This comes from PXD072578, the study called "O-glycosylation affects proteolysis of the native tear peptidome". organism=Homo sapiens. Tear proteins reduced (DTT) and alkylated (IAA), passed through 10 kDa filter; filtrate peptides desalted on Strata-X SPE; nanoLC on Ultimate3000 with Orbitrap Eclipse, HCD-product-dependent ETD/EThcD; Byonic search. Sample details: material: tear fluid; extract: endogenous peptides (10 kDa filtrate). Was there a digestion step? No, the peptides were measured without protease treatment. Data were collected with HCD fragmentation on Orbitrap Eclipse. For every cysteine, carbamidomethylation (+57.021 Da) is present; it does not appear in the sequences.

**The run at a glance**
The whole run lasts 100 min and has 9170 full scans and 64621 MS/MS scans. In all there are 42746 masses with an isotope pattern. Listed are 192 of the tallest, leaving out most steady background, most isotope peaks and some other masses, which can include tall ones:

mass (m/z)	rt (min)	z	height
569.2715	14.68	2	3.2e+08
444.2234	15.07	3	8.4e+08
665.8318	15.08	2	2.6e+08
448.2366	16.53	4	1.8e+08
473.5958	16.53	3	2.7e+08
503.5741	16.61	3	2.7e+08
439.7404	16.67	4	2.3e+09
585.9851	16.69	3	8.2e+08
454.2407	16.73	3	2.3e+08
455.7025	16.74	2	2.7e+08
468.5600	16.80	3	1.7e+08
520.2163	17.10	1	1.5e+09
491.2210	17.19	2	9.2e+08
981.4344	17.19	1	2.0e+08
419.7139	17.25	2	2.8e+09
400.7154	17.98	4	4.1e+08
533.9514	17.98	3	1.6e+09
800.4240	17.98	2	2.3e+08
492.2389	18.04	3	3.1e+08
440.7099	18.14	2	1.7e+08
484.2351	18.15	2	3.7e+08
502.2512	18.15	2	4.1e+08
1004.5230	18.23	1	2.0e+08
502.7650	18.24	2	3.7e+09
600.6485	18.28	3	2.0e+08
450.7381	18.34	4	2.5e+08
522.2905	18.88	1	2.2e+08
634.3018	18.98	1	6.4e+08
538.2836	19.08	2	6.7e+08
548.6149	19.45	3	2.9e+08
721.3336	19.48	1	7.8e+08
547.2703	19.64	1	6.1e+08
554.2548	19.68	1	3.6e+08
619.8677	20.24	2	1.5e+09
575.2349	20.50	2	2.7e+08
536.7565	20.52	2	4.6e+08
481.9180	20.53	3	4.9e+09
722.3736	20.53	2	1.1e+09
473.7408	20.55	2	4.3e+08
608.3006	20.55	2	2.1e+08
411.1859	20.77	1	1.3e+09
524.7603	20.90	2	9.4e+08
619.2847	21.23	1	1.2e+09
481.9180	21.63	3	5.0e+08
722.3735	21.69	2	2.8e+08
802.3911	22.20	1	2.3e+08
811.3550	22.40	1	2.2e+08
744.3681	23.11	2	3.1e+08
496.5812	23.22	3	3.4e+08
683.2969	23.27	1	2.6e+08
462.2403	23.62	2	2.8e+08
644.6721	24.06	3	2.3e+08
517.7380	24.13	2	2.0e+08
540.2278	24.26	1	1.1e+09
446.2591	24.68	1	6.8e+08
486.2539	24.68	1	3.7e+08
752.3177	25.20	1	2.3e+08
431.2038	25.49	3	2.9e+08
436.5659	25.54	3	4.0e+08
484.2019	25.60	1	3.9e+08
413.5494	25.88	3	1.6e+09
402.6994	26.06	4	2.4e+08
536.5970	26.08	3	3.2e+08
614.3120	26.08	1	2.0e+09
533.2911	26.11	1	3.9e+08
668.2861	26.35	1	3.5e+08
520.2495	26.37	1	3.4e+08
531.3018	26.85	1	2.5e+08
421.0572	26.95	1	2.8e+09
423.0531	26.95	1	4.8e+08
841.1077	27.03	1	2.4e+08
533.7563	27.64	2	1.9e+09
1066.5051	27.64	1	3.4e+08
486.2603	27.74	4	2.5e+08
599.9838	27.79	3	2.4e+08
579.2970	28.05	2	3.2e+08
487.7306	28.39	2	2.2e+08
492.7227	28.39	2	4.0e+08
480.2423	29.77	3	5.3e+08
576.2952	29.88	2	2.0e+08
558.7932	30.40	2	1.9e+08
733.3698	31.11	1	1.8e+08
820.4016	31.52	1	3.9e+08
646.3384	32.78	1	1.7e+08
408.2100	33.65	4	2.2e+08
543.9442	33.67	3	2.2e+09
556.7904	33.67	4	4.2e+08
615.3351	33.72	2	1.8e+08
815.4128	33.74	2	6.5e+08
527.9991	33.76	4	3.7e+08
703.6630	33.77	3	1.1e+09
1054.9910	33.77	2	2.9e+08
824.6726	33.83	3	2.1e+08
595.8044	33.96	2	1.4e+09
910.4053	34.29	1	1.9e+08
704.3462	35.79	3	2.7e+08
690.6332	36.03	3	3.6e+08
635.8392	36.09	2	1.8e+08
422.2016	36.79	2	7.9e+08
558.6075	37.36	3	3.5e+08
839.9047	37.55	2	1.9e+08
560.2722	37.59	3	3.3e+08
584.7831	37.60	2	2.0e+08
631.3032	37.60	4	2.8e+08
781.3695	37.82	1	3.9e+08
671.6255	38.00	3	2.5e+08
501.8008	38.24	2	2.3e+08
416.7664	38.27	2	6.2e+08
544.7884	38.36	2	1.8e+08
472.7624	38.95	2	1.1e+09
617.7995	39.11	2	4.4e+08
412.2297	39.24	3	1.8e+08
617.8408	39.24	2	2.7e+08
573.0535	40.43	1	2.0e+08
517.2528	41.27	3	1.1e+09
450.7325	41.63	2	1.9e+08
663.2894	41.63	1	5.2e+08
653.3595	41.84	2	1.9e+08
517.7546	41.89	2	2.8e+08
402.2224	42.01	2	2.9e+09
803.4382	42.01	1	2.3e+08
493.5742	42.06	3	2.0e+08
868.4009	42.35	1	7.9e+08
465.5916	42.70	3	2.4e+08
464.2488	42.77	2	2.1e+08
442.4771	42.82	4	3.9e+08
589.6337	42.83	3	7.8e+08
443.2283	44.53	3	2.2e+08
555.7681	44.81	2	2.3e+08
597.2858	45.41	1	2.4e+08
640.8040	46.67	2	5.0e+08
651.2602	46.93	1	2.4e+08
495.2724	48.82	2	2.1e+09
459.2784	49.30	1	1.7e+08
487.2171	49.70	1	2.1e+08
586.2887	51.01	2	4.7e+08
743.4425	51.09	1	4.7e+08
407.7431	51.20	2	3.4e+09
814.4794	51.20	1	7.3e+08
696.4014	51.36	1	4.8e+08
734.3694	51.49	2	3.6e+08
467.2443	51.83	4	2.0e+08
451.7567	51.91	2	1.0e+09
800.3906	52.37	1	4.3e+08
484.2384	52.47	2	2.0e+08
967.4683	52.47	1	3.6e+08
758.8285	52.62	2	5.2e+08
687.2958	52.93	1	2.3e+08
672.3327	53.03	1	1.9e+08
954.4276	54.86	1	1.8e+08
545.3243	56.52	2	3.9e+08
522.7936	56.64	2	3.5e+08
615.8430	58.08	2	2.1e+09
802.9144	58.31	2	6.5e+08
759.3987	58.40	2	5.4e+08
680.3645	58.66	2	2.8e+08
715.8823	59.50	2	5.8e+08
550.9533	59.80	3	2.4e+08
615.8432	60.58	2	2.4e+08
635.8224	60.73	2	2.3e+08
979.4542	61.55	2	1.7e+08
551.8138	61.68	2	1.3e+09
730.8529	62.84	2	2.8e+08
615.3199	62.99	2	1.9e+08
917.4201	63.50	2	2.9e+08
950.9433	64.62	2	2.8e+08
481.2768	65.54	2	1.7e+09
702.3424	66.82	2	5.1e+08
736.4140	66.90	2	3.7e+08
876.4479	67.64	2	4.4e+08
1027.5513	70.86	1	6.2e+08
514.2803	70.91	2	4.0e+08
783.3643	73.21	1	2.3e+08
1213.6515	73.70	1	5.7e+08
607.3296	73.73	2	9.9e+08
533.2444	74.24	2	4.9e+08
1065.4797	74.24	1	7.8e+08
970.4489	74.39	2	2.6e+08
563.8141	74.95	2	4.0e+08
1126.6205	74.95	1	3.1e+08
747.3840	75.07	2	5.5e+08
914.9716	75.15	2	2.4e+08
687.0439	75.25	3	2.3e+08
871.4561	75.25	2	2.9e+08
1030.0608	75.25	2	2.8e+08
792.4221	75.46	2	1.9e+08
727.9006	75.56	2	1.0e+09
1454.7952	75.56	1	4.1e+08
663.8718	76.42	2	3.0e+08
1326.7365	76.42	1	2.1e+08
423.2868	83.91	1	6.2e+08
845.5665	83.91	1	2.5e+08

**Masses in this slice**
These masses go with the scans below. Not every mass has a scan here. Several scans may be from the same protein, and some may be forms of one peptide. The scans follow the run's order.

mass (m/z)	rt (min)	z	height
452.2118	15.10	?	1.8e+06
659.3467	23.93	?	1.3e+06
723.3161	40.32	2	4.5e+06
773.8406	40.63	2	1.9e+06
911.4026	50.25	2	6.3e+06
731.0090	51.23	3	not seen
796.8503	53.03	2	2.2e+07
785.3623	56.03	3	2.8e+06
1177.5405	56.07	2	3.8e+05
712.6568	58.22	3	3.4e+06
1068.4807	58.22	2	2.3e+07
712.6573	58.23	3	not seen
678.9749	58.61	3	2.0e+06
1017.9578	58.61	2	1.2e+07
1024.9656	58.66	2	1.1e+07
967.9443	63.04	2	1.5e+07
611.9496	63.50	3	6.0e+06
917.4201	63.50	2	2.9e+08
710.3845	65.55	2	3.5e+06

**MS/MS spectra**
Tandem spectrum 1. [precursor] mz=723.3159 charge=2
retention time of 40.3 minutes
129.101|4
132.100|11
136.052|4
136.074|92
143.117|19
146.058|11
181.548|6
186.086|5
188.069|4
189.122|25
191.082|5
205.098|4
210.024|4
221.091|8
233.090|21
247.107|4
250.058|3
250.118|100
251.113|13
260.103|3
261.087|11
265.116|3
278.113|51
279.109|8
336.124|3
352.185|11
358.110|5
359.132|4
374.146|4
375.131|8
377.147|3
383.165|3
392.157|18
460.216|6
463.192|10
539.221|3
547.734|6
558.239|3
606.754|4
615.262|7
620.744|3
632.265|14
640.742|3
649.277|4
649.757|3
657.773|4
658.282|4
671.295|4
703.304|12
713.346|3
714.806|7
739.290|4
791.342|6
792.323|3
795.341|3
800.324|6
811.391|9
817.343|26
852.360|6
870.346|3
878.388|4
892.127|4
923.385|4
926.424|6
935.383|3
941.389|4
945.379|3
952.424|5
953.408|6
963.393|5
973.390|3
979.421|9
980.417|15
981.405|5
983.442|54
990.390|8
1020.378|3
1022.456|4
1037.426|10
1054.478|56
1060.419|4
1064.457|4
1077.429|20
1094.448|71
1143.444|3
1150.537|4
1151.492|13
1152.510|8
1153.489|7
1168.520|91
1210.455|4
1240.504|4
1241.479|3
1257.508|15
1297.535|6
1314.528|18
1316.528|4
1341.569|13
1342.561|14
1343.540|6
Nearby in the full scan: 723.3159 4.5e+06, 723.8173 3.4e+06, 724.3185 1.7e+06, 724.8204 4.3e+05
Match: NYNAGDRSTDYGI
Reliability: 99%
Other possibilities: none found
Labelled peaks: {"250.118": "a2+", "136.074": "immonium Y", "1168.520": "y11+", "1094.448": "b10+", "1054.478": "y10+", "983.442": "y9+", "278.113": "b2+", "189.122": "y2+", "1077.429": "b10-NH3+", "392.157": "b3+", "1314.528": "b12+", "1257.508": "b11+", "1151.492": "y11-NH3+", "352.185": "y3+", "132.100": "y1+", "261.087": "b2-NH3+", "463.192": "b4+", "811.391": "y7+", "979.421": "b9+", "221.091": "int(YG)", "375.131": "b3-NH3+", "714.806": "parent-NH3++", "547.734": "b10++", "791.342": "b7+", "926.424": "y8+", "460.216": "int(DRST)", "186.086": "int(NA)", "374.146": "b3-H2O+", "657.773": "b12++", "539.221": "b10-NH3++", "260.103": "b2-H2O+", "620.744": "b11-NH3++"}

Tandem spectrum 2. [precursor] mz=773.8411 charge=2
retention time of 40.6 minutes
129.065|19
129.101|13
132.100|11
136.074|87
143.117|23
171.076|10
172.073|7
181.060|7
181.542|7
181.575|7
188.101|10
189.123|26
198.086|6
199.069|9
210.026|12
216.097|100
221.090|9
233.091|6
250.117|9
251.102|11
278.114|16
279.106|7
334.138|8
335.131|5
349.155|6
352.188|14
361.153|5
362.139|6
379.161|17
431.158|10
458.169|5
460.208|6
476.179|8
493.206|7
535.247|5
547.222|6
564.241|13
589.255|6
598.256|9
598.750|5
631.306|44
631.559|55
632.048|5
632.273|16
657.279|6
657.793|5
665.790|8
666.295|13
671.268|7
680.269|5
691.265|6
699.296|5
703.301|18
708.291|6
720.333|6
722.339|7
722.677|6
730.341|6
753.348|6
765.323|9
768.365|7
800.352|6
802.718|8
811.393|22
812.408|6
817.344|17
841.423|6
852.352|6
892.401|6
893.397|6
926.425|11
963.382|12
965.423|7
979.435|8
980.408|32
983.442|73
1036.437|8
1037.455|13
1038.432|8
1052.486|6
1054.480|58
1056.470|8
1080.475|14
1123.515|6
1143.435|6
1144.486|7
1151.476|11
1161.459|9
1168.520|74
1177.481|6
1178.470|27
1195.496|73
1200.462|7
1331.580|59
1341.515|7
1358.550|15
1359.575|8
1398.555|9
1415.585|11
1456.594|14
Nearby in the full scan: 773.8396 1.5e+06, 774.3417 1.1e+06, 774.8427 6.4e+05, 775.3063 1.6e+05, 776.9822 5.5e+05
Compared with scan 1, this peptide measures about 101.05 Da heavier. The peaks in common include scan 1's y1+, y2+, y3+, y7+, y8+, y9+, y10+ and y11+. Moved by the same mass: scan 1's b2+ to 379.161 (b3+ here), b3+ to 493.206 (b4+ here), b4+ to 564.241 (b5+ here), b7+ to 892.401 (b8+ here), b9+ to 1080.475 (b10+ here).
Match: TNYNAGDRSTDYGI
Reliability: 99%
Other possibilities: none found
Labelled peaks: {"216.097": "b2+", "136.074": "immonium Y", "1168.520": "y11+", "983.442": "y9+", "1195.496": "b11+", "1331.580": "y12+", "1054.480": "y10+", "1178.470": "b11-NH3+", "189.123": "y2+", "811.393": "y7+", "129.065": "int(AG)", "379.161": "b3+", "278.114": "int(NY)", "1358.550": "b12+", "352.188": "y3+", "1080.475": "b10+", "1037.455": "y10-NH3+", "666.295": "y12++", "564.241": "b5+", "1415.585": "b13+", "1151.476": "y11-NH3+", "132.100": "y1+", "926.425": "y8+", "188.101": "a2+", "250.117": "int(NY-CO)", "598.256": "b11++", "1398.555": "b13-NH3+", "221.090": "int(YG)", "765.323": "parent-NH3++", "199.069": "b2-NH3+", "476.179": "b4-NH3+", "979.435": "b9+", "671.268": "b12-NH3++", "965.423": "y9-H2O+", "1341.515": "b12-NH3+", "493.206": "b4+", "547.222": "b5-NH3+", "1177.481": "b11-H2O+", "589.255": "b11-H2O++", "362.139": "b3-NH3+", "657.279": "y12-H2O++", "708.291": "b13++", "893.397": "b8+ 13C", "198.086": "b2-H2O+", "892.401": "b8+", "657.793": "y12-NH3++", "361.153": "b3-H2O+", "699.296": "b13-H2O++"}

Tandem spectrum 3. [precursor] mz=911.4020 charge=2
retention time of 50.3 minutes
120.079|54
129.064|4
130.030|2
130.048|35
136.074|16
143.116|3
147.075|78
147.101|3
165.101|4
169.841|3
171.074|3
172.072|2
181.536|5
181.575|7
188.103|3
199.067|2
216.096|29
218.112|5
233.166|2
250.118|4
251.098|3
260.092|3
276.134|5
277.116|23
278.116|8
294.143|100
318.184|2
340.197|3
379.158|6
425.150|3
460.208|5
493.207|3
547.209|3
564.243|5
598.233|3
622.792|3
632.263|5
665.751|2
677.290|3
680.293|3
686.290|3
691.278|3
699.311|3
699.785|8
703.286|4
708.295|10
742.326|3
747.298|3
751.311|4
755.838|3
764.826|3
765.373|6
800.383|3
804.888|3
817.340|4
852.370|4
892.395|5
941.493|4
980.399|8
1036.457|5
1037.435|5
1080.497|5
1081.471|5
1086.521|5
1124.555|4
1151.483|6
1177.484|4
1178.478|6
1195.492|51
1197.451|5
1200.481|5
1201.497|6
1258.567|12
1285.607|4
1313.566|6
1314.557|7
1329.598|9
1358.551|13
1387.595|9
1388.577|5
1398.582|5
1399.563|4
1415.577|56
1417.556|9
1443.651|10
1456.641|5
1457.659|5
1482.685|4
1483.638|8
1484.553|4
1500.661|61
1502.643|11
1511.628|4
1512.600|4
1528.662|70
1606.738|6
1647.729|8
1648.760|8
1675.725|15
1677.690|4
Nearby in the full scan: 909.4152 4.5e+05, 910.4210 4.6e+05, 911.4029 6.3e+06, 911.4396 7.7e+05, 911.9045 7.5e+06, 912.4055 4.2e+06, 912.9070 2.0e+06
Compared with scan 2, this peptide measures about 275.12 Da heavier. Shared peaks include scan 2's b3+, b4+, b5+, b8+, b11+, b12+, b13+ and b13++. Moved by the same mass: scan 2's y7+ to 1086.521 (y9+ here), y9+ to 1258.567 (y11+ here), y10+ to 1329.598 (y12+ here), y11+ to 1443.651 (y13+ here).
Match: TNYNAGDRSTDYGIFQ
Reliability: 99%
Other possibilities: none found
Labelled peaks: {"294.143": "y2+", "147.075": "y1+", "1528.662": "b14+", "1500.661": "a14+", "1415.577": "b13+", "120.079": "immonium F", "1195.492": "b11+", "130.048": "y1-NH3+", "216.096": "b2+", "277.116": "y2-NH3+", "136.074": "immonium Y", "1675.725": "b15+", "1358.551": "b12+", "1258.567": "y11+", "1443.651": "y13+", "708.295": "b13++", "1329.598": "y12+", "699.785": "b13-NH3++", "1647.729": "a15+", "1178.478": "b11-NH3+", "1606.738": "y14+", "379.158": "b3+", "564.243": "b5+", "892.395": "b8+", "1086.521": "y9+", "276.134": "y2-H2O+", "1177.484": "b11-H2O+", "1511.628": "b14-NH3+", "852.370": "y15-NH3++", "129.064": "y1-H2O+", "764.826": "b14++", "742.326": "y6+", "188.103": "a2+", "755.838": "b14-H2O++", "493.207": "b4+", "547.209": "b5-NH3+"}

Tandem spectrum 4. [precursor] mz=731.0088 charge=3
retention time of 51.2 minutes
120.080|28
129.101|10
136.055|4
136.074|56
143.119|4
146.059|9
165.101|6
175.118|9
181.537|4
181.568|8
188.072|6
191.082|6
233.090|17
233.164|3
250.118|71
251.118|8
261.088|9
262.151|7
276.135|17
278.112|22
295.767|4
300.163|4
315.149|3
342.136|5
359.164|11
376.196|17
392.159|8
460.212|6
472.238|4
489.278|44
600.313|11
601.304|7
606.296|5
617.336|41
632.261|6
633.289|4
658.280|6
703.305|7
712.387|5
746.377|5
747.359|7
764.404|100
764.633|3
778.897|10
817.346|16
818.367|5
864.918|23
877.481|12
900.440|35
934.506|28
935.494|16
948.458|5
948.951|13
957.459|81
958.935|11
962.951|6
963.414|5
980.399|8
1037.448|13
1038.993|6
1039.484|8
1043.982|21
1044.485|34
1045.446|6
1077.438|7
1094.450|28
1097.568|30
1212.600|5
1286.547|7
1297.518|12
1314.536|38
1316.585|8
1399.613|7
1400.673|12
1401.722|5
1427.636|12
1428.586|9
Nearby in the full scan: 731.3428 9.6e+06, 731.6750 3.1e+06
Compared with scan 1, this peptide measures about 745.39 Da heavier. Recurring here: that scan's b2+, b3+, b10+ and b12+. Moved by the same mass: scan 1's y1+ to 877.481 (y7+ here), y2+ to 934.506 (y8+ here), y3+ to 1097.568 (y9+ here).
Match: NYNAGDRSTDYGIFQINSR
Reliability: 99%
Other possibilities: none found
Labelled peaks: {"764.404": "y6+", "957.459": "y17++", "250.118": "a2+", "136.074": "immonium Y", "489.278": "y4+", "617.336": "y5+", "1314.536": "b12+", "900.440": "y16++", "1097.568": "y9+", "1094.450": "b10+", "934.506": "y8+", "120.080": "immonium F", "864.918": "y15++", "278.112": "b2+", "376.196": "y3+", "276.135": "int(FQ)", "948.951": "y17-NH3++", "1297.518": "b12-NH3+", "1427.636": "b13+", "877.481": "y7+", "1400.673": "y12+", "359.164": "y3-NH3+", "600.313": "y5-NH3+", "778.897": "y13++", "261.088": "b2-NH3+", "175.118": "y1+", "392.159": "b3+", "262.151": "y2+", "1286.547": "a12+", "1077.438": "b10-NH3+", "460.212": "int(DRST)", "1038.993": "y18++", "1212.600": "y10+", "948.458": "y17-H2O++", "300.163": "y5-H2O++"}

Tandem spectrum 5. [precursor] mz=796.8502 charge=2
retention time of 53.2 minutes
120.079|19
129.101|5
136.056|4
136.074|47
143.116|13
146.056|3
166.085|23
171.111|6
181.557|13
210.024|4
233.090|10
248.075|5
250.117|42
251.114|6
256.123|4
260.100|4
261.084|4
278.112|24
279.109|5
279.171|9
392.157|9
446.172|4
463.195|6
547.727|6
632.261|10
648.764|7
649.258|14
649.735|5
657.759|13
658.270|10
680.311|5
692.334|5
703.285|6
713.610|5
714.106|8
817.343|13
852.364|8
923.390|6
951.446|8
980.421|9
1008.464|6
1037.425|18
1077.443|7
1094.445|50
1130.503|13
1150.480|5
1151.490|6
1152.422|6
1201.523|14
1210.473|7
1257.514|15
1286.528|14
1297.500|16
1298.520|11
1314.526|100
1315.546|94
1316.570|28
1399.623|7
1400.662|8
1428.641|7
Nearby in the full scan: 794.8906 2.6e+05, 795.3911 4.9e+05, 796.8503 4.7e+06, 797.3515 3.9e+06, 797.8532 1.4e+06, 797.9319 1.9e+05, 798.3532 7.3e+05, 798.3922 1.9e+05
Against scan 1, this peptide measures about 147.07 Da heavier. The peaks in common include scan 1's b2+, b3+, b4+, b10+, b10++, b11+, b12+ and b12++. Shifted by that mass: scan 1's y1+ to 279.171 (y2+ here), y9+ to 1130.503 (y10+ here).
Match: NYNAGDRSTDYGIF
Reliability: 99%
Other possibilities: none found
Labelled peaks: {"1314.526": "b12+", "1094.445": "b10+", "136.074": "immonium Y", "250.117": "a2+", "278.112": "b2+", "166.085": "y1+", "120.079": "immonium F", "1297.500": "b12-NH3+", "1257.514": "b11+", "649.258": "b12-NH3++", "1286.528": "a12+", "1130.503": "y10+", "657.759": "b12++", "143.116": "int(GI-CO)", "279.171": "y2+", "392.157": "b3+", "648.764": "b12-H2O++", "1077.443": "b10-NH3+", "463.195": "b4+", "547.727": "b10++", "171.111": "int(GI)", "260.100": "b2-H2O+", "446.172": "b4-NH3+", "261.084": "b2-NH3+"}

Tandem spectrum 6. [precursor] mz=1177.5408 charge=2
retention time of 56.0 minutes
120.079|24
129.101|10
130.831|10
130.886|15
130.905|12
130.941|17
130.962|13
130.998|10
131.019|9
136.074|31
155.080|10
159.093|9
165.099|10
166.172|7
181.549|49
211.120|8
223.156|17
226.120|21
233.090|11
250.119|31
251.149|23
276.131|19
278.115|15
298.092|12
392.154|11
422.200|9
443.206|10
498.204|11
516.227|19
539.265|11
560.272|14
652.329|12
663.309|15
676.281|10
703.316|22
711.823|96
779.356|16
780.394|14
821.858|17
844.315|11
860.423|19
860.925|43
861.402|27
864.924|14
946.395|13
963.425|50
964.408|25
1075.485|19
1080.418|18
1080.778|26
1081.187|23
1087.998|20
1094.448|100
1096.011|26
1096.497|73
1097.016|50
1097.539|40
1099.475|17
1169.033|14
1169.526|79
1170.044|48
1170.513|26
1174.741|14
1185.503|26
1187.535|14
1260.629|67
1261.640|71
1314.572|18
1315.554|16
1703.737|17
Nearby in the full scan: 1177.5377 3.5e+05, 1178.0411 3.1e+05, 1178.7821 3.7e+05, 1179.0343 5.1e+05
Compared with scan 4, the neutral mass is about 163.06 Da heavier. Recurring here: that scan's b2+, b3+ and b10+. Moved by the same mass, divided by the ion's charge: that scan's y4+ to 652.329 (y5+ here), y5+ to 780.394 (y6+ here), y9+ to 1260.629 (y10+ here), y13++ to 860.423 (y14++ here).
Match: NYNAGDRSTDYGIFQINSRY
Reliability: 90%
Other possibilities: none found
Labelled peaks: {"1094.448": "b10+", "1261.640": "y10+ 13C", "1260.629": "y10+", "250.119": "a2+", "136.074": "immonium Y", "120.079": "immonium F", "860.423": "y14++", "278.115": "b2+", "1169.033": "parent-NH3++", "780.394": "y6+", "652.329": "y5+", "392.154": "b3+"}

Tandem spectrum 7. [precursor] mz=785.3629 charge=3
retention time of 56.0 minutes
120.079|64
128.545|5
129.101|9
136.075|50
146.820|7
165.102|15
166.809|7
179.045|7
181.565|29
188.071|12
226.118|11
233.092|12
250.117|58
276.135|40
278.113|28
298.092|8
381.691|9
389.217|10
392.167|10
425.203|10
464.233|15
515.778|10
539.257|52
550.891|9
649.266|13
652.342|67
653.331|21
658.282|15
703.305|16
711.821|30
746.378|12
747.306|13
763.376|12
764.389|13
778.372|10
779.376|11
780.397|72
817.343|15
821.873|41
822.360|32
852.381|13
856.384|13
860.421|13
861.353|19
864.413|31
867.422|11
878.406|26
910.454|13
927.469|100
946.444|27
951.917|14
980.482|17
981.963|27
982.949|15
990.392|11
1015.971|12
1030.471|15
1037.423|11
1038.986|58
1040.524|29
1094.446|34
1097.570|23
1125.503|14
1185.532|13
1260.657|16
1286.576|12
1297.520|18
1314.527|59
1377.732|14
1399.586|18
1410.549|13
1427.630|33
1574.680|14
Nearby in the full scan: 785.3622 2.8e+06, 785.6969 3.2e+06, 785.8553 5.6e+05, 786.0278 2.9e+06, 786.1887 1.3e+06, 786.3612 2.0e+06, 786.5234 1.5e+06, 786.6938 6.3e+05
Same neutral mass as scan 6, in a different charge state and at about the same time. The peaks in common include scan 6's b2+, b10+, y5+, y6+ and y14++.
Match: NYNAGDRSTDYGIFQINSRY
Reliability: 99%
Other possibilities: none found
Labelled peaks: {"927.469": "y7+", "780.397": "y6+", "652.342": "y5+", "120.079": "immonium F", "1314.527": "b12+", "250.117": "a2+", "1038.986": "y18++", "539.257": "y4+", "136.075": "immonium Y", "276.135": "int(FQ)", "1094.446": "b10+", "1427.630": "b13+", "278.113": "b2+", "946.444": "y16++", "981.963": "y17++", "1097.570": "y9+", "861.353": "b8-NH3+", "1297.520": "b12-NH3+", "464.233": "y7++", "1030.471": "y18-NH3++", "1574.680": "b14+", "649.266": "b12-NH3++", "860.421": "y14++", "763.376": "y6-NH3+", "389.217": "int(IFQ)", "381.691": "y6-H2O++"}

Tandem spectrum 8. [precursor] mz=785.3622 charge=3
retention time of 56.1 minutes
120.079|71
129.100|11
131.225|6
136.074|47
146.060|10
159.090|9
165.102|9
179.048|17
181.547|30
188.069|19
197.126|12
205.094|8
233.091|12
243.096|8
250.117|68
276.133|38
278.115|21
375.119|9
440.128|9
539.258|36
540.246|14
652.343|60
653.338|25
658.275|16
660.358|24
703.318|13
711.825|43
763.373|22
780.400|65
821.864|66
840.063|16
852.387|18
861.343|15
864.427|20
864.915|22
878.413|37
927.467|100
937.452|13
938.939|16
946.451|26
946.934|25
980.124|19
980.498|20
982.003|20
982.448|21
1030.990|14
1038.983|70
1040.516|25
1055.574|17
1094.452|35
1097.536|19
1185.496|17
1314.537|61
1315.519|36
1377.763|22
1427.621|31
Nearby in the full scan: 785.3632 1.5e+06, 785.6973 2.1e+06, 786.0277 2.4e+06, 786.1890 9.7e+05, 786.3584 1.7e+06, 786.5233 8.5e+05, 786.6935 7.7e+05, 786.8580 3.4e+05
Same precursor as scan 7 and at about the same time. Recurring here: that scan's b12+, b13+, y4+, y5+, y6+, y7+, y16++ and y18++.
Match: NYNAGDRSTDYGIFQINSRY
Reliability: 90%
Other possibilities: none found
Labelled peaks: {"927.467": "y7+", "120.079": "immonium F", "1038.983": "y18++", "250.117": "a2+", "780.400": "y6+", "1314.537": "b12+", "652.343": "y5+", "136.074": "immonium Y", "276.133": "int(FQ)", "539.258": "y4+", "1094.452": "b10+", "1427.621": "b13+", "946.451": "y16++", "763.373": "y6-NH3+", "278.115": "b2+", "861.343": "b8-NH3+", "937.452": "y16-H2O++"}

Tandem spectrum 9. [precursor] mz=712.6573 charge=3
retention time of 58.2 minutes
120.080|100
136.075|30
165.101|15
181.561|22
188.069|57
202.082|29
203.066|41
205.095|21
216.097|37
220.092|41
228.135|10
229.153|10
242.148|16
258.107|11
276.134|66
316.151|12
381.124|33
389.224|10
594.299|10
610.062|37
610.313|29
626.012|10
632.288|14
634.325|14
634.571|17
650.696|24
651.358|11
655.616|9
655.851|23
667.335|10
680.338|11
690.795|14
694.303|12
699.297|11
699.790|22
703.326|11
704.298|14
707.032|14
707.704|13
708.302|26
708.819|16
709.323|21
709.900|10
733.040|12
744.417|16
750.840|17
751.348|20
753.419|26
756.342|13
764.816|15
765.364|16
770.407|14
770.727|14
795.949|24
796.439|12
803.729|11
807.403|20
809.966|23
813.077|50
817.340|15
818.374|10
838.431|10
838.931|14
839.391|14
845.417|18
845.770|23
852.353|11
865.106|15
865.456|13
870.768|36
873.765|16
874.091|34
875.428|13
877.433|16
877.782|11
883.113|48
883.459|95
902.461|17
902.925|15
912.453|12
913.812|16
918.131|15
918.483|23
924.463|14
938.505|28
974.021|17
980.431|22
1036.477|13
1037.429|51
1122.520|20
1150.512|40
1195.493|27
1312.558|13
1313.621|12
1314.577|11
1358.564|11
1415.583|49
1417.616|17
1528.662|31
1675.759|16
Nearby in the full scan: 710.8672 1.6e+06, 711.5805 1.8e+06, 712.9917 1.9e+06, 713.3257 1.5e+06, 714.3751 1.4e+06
Relative to scan 3, this peptide measures about 314.16 Da heavier. Recurring here: that scan's b2+, b11+, b12+, b13+, b13++, b14+ and b15+.
Match: TNYNAGDRSTDYGIFQINS
Reliability: 90%
Other possibilities: none found
Labelled peaks: {"120.080": "immonium F", "1415.583": "b13+", "203.066": "y2-NH3+", "220.092": "y2+", "216.097": "b2+", "1528.662": "b14+", "136.075": "immonium Y", "202.082": "y2-H2O+", "1195.493": "b11+", "708.302": "b13++", "699.790": "b13-NH3++", "1675.759": "b15+", "924.463": "y8-NH3+", "316.151": "y3-NH3+", "1358.564": "b12+", "699.297": "b13-H2O++"}

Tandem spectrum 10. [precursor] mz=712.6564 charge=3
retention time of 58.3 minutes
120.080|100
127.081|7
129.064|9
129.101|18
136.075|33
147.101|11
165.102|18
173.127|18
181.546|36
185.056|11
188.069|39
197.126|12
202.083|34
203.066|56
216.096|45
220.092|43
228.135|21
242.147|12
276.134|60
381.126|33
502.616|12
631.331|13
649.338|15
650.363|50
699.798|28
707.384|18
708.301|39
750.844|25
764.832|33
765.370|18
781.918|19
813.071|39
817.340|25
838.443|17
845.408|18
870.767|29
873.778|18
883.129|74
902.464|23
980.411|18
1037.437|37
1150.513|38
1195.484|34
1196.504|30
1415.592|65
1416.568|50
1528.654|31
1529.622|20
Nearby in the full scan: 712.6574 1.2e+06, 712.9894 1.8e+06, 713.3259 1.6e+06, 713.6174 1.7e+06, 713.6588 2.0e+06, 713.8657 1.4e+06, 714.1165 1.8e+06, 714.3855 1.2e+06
The same precursor as scan 9 and at about the same time. The peaks in common include scan 9's b2+, b11+, b13+, b13++, b14+ and y2+.
Match: TNYNAGDRSTDYGIFQINS
Reliability: 90%
Other possibilities: none found
Labelled peaks: {"120.080": "immonium F", "1415.592": "b13+", "203.066": "y2-NH3+", "216.096": "b2+", "220.092": "y2+", "708.301": "b13++", "1195.484": "b11+", "202.083": "y2-H2O+", "136.075": "immonium Y", "764.832": "b14++", "1528.654": "b14+"}

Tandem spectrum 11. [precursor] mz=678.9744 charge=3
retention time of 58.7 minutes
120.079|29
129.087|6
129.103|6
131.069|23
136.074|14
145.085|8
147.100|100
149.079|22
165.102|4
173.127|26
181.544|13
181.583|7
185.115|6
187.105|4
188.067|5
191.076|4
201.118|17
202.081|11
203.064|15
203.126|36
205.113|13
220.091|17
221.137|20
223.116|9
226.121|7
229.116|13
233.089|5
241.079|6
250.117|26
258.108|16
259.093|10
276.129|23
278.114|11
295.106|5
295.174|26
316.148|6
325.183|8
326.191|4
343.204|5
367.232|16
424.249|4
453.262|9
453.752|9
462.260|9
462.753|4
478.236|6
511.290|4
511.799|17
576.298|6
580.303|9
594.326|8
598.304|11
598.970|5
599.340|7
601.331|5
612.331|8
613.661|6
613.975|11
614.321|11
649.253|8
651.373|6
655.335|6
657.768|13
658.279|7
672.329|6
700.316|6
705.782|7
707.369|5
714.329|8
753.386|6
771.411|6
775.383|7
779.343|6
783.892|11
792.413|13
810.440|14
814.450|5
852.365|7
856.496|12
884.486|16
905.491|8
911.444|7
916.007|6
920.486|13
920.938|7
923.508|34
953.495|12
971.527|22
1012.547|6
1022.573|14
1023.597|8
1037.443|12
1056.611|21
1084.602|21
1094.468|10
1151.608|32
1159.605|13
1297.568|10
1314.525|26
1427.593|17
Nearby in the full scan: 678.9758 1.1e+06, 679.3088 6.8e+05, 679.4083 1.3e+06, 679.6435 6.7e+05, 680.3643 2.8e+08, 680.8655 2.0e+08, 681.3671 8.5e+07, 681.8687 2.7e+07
Relative to scan 10, the neutral mass is about 101.05 Da lighter. The peaks in common include scan 10's y2+. Moved by the same mass, divided by the ion's charge: scan 10's b13+ to 1314.525 (b12+ here), b13++ to 657.768 (b12++ here), b14+ to 1427.593 (b13+ here).
Match: NYNAGDRSTDYGIFQINS
Reliability: 90%
Other possibilities: none found
Labelled peaks: {"120.079": "immonium F", "1314.525": "b12+", "250.117": "a2+", "220.091": "y2+", "1427.593": "b13+", "203.064": "y2-NH3+", "136.074": "immonium Y", "657.768": "b12++", "202.081": "y2-H2O+", "278.114": "b2+", "1094.468": "b10+", "649.253": "b12-NH3++", "705.782": "b13-NH3++", "779.343": "b14-NH3++", "316.148": "y3-NH3+"}

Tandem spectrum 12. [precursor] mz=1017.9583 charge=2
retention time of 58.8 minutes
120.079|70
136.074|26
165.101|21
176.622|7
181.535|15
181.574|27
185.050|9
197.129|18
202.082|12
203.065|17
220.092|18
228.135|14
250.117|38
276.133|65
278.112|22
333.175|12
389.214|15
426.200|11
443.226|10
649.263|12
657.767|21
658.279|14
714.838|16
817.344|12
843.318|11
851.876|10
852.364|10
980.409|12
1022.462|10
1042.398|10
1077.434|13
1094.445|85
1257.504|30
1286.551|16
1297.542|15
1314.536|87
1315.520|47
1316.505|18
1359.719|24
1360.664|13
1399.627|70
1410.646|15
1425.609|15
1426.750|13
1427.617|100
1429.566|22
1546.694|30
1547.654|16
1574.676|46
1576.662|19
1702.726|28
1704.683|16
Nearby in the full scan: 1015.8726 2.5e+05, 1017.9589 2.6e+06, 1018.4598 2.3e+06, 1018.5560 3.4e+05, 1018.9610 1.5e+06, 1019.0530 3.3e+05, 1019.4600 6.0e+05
Same neutral mass as scan 11, at another charge and at about the same time. Shared peaks include that scan's b2+, b10+, b12+, b12++, b13+ and y2+.
Match: NYNAGDRSTDYGIFQINS
Reliability: 90%
Other possibilities: none found
Labelled peaks: {"1427.617": "b13+", "1314.536": "b12+", "1094.445": "b10+", "120.079": "immonium F", "276.133": "int(FQ)", "1574.676": "b14+", "250.117": "a2+", "1257.504": "b11+", "1546.694": "a14+", "1702.726": "b15+", "136.074": "immonium Y", "278.112": "b2+", "657.767": "b12++", "220.092": "y2+", "203.065": "y2-NH3+", "389.214": "int(IFQ)", "228.135": "int(IN)", "202.082": "y2-H2O+", "649.263": "b12-NH3++", "333.175": "y3+", "443.226": "y4-H2O+", "851.876": "b15++"}

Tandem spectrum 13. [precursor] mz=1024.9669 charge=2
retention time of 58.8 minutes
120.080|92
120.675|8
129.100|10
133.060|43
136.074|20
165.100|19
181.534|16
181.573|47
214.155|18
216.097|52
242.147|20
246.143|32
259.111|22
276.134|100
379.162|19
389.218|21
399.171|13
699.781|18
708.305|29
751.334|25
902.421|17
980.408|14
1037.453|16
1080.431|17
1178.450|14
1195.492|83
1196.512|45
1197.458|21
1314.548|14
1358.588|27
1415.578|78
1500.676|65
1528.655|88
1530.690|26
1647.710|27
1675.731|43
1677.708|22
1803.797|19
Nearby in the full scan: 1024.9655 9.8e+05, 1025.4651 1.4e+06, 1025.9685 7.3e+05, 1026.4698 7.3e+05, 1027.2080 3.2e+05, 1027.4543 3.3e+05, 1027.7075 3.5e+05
Relative to scan 10, the neutral mass is about 87.03 Da lighter. The peaks in common include scan 10's b2+, b11+, b13+, b13++ and b14+. Shifted by that mass: scan 10's y2+ to 133.060 (y1+ here).
Match: TNYNAGDRSTDYGIFQIN
Reliability: 90%
Other possibilities: none found
Labelled peaks: {"276.134": "int(FQ)", "120.080": "immonium F", "1528.655": "b14+", "1195.492": "b11+", "1415.578": "b13+", "1500.676": "a14+", "216.097": "b2+", "133.060": "y1+", "1675.731": "b15+", "246.143": "y2+", "708.305": "b13++", "389.218": "int(IFQ)", "242.147": "int(QI)", "136.074": "immonium Y", "1803.797": "b16+", "379.162": "b3+", "214.155": "int(QI-CO)", "699.781": "b13-NH3++", "1178.450": "b11-NH3+"}

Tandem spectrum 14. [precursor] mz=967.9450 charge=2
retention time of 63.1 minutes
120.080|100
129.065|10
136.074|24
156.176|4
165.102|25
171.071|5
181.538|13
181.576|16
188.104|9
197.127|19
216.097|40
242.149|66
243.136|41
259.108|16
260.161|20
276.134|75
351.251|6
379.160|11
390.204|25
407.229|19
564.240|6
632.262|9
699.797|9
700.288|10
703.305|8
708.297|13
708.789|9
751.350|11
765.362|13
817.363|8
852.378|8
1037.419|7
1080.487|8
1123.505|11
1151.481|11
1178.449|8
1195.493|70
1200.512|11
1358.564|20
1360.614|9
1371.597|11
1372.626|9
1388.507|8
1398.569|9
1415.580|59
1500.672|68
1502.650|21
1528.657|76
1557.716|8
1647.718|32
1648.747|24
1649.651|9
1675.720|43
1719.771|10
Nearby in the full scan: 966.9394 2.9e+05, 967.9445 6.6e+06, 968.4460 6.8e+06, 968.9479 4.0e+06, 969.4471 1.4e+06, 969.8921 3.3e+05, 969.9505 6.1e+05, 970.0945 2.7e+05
Compared with scan 3, this peptide measures about 113.09 Da heavier. Shared peaks include scan 3's b3+, b5+, b11+, b12+, b13+, b13++, b14+ and b15+. Moved by the same mass: scan 3's y1+ to 260.161 (y2+ here), y2+ to 407.229 (y3+ here).
Match: TNYNAGDRSTDYGIFQI
Reliability: 99%
Other possibilities: none found
Labelled peaks: {"120.080": "immonium F", "1528.657": "b14+", "276.134": "int(FQ)", "1195.493": "b11+", "1500.672": "a14+", "242.149": "y2-H2O+", "1415.580": "b13+", "1675.720": "b15+", "243.136": "y2-NH3+", "216.097": "b2+", "390.204": "y3-NH3+", "136.074": "immonium Y", "260.161": "y2+", "1358.564": "b12+", "407.229": "y3+", "708.297": "b13++", "379.160": "b3+", "1719.771": "y15+", "129.065": "int(AG)", "1398.569": "b13-NH3+", "188.104": "a2+", "1080.487": "b10+", "1178.449": "b11-NH3+", "564.240": "b5+"}

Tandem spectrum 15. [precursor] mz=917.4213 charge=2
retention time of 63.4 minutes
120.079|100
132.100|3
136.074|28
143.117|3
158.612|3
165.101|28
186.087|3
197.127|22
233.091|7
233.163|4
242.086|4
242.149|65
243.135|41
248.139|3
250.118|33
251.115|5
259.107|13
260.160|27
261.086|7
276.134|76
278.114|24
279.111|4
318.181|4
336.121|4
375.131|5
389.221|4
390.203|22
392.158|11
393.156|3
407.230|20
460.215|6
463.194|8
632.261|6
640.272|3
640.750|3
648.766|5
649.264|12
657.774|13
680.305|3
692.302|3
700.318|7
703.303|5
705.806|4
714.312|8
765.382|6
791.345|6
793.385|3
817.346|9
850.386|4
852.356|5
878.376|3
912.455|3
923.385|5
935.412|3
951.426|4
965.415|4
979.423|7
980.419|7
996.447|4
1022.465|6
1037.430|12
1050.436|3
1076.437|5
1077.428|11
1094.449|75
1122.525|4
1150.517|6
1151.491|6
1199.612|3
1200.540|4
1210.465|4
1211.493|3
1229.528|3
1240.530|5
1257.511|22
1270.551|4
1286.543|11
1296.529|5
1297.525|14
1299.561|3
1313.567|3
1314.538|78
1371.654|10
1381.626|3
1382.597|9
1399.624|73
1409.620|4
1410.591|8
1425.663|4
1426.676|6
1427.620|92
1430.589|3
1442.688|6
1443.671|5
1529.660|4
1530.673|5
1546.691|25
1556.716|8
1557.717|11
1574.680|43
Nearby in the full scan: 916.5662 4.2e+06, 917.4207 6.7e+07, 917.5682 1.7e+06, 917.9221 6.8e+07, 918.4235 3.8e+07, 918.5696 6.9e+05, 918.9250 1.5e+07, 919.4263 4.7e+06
Against scan 14, this peptide measures about 101.05 Da lighter. Recurring here: scan 14's y2+ and y3+. Moved by the same mass: that scan's b3+ to 278.114 (b2+ here), b5+ to 463.194 (b4+ here), b10+ to 979.423 (b9+ here), b11+ to 1094.449 (b10+ here), b12+ to 1257.511 (b11+ here).
Match: NYNAGDRSTDYGIFQI
Reliability: 99%
Other possibilities: none found
Labelled peaks: {"120.079": "immonium F", "1427.620": "b13+", "1314.538": "b12+", "276.134": "int(FQ)", "1094.449": "b10+", "1399.624": "a13+", "242.149": "y2-H2O+", "1574.680": "b14+", "243.135": "y2-NH3+", "250.118": "a2+", "136.074": "immonium Y", "260.160": "y2+", "1546.691": "a14+", "278.114": "b2+", "1257.511": "b11+", "390.203": "y3-NH3+", "407.230": "y3+", "657.774": "b12++", "649.264": "b12-NH3++", "1286.543": "a12+", "392.158": "b3+", "1077.428": "b10-NH3+", "1557.717": "y14+ 13C", "1371.654": "y12+", "1556.716": "y14+", "1410.591": "b13-NH3+", "463.194": "b4+", "714.312": "b13++", "980.419": "b9+ 13C", "979.423": "b9+", "261.086": "b2-NH3+", "791.345": "b7+", "1442.688": "y13+", "460.215": "int(DRST)", "1426.676": "y13-NH3+ 13C", "375.131": "b3-NH3+", "648.766": "b12-H2O++", "1076.437": "b10-H2O+", "1296.529": "b12-H2O+", "1425.663": "y13-NH3+", "318.181": "int(GIF)", "705.806": "b13-NH3++", "389.221": "y3-H2O+", "336.121": "int(DYG)", "850.386": "a8+", "1409.620": "b13-H2O+", "951.426": "a9+", "186.087": "int(NA)", "132.100": "y1+", "248.139": "int(FQ-CO)", "878.376": "b8+", "1199.612": "y10+"}

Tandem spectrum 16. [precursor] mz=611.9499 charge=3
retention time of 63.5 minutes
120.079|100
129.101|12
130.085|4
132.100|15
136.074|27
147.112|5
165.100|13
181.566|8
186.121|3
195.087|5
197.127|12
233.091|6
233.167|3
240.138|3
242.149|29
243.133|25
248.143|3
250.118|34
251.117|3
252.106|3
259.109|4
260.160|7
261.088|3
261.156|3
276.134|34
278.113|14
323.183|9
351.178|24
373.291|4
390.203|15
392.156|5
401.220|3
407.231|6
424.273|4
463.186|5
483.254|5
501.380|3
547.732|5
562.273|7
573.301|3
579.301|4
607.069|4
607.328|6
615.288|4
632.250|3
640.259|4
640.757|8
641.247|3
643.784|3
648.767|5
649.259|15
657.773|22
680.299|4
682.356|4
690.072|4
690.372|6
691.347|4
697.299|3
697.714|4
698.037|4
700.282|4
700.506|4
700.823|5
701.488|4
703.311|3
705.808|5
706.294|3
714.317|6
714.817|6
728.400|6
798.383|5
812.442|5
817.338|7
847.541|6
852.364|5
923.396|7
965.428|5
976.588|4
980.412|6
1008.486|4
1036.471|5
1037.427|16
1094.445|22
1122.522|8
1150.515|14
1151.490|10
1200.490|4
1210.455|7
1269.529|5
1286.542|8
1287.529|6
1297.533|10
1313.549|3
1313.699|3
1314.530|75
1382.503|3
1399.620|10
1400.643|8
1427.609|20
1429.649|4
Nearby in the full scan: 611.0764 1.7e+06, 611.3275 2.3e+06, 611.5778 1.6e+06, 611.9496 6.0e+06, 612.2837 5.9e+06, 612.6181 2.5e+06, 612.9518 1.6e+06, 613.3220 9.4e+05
Same neutral mass as scan 15, in a different charge state and at about the same time. Recurring here: scan 15's b10+, b12+, b12++, b13+, b13++, y1+, y2+ and y3+.
Match: NYNAGDRSTDYGIFQI
Reliability: 99%
Other possibilities: none found
Labelled peaks: {"120.079": "immonium F", "1314.530": "b12+", "250.118": "a2+", "276.134": "int(FQ)", "242.149": "y2-H2O+", "136.074": "immonium Y", "243.133": "y2-NH3+", "657.773": "b12++", "1094.445": "b10+", "1427.609": "b13+", "390.203": "y3-NH3+", "649.259": "b12-NH3++", "132.100": "y1+", "278.113": "b2+", "1297.533": "b12-NH3+", "1399.620": "a13+", "1286.542": "a12+", "260.160": "y2+", "714.817": "b13++ 13C", "407.231": "y3+", "714.317": "b13++", "648.767": "b12-H2O++", "463.186": "b4+", "392.156": "b3+", "705.808": "b13-NH3++", "547.732": "b10++", "261.088": "b2-NH3+"}
Likely co-fragmented peptide: HGGVPGGKQFIENGSEFAQKLLK, 4+, precursor 611.08. Ions: y1+ 147.112, b2+ 195.087, b3+ 252.106, b4+ 351.178, b7+ 562.273, b8+ 690.372, y7+ 847.541, y8+ 976.588

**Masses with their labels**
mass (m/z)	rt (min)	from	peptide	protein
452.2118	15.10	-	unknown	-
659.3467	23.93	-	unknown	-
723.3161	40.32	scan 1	NYNAGDRSTDYGI	LYZ
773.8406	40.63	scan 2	TNYNAGDRSTDYGI	LYZ
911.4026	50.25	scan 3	TNYNAGDRSTDYGIFQ	LYZ
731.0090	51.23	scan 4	NYNAGDRSTDYGIFQINSR	LYZ
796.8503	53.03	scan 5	NYNAGDRSTDYGIF	LYZ
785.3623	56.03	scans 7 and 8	NYNAGDRSTDYGIFQINSRY	LYZ
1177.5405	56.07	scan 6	NYNAGDRSTDYGIFQINSRY	LYZ
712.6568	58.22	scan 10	TNYNAGDRSTDYGIFQINS	LYZ
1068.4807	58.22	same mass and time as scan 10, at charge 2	TNYNAGDRSTDYGIFQINS	LYZ
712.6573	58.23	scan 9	TNYNAGDRSTDYGIFQINS	LYZ
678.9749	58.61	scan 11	NYNAGDRSTDYGIFQINS	LYZ
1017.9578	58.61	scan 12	NYNAGDRSTDYGIFQINS	LYZ
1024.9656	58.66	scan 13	TNYNAGDRSTDYGIFQIN	LYZ
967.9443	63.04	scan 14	TNYNAGDRSTDYGIFQI	LYZ
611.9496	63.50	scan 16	NYNAGDRSTDYGIFQI	LYZ
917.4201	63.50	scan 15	NYNAGDRSTDYGIFQI	LYZ
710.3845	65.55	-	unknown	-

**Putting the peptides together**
- Scans 1, 2, 3, 4, 5, 6, 7, 8, 9, 10, 11, 12, 13, 14, 15 and 16: 11 peptides of Lysozyme C (LYZ, P61626). These scans cover residues 61-81 of its 148 residues.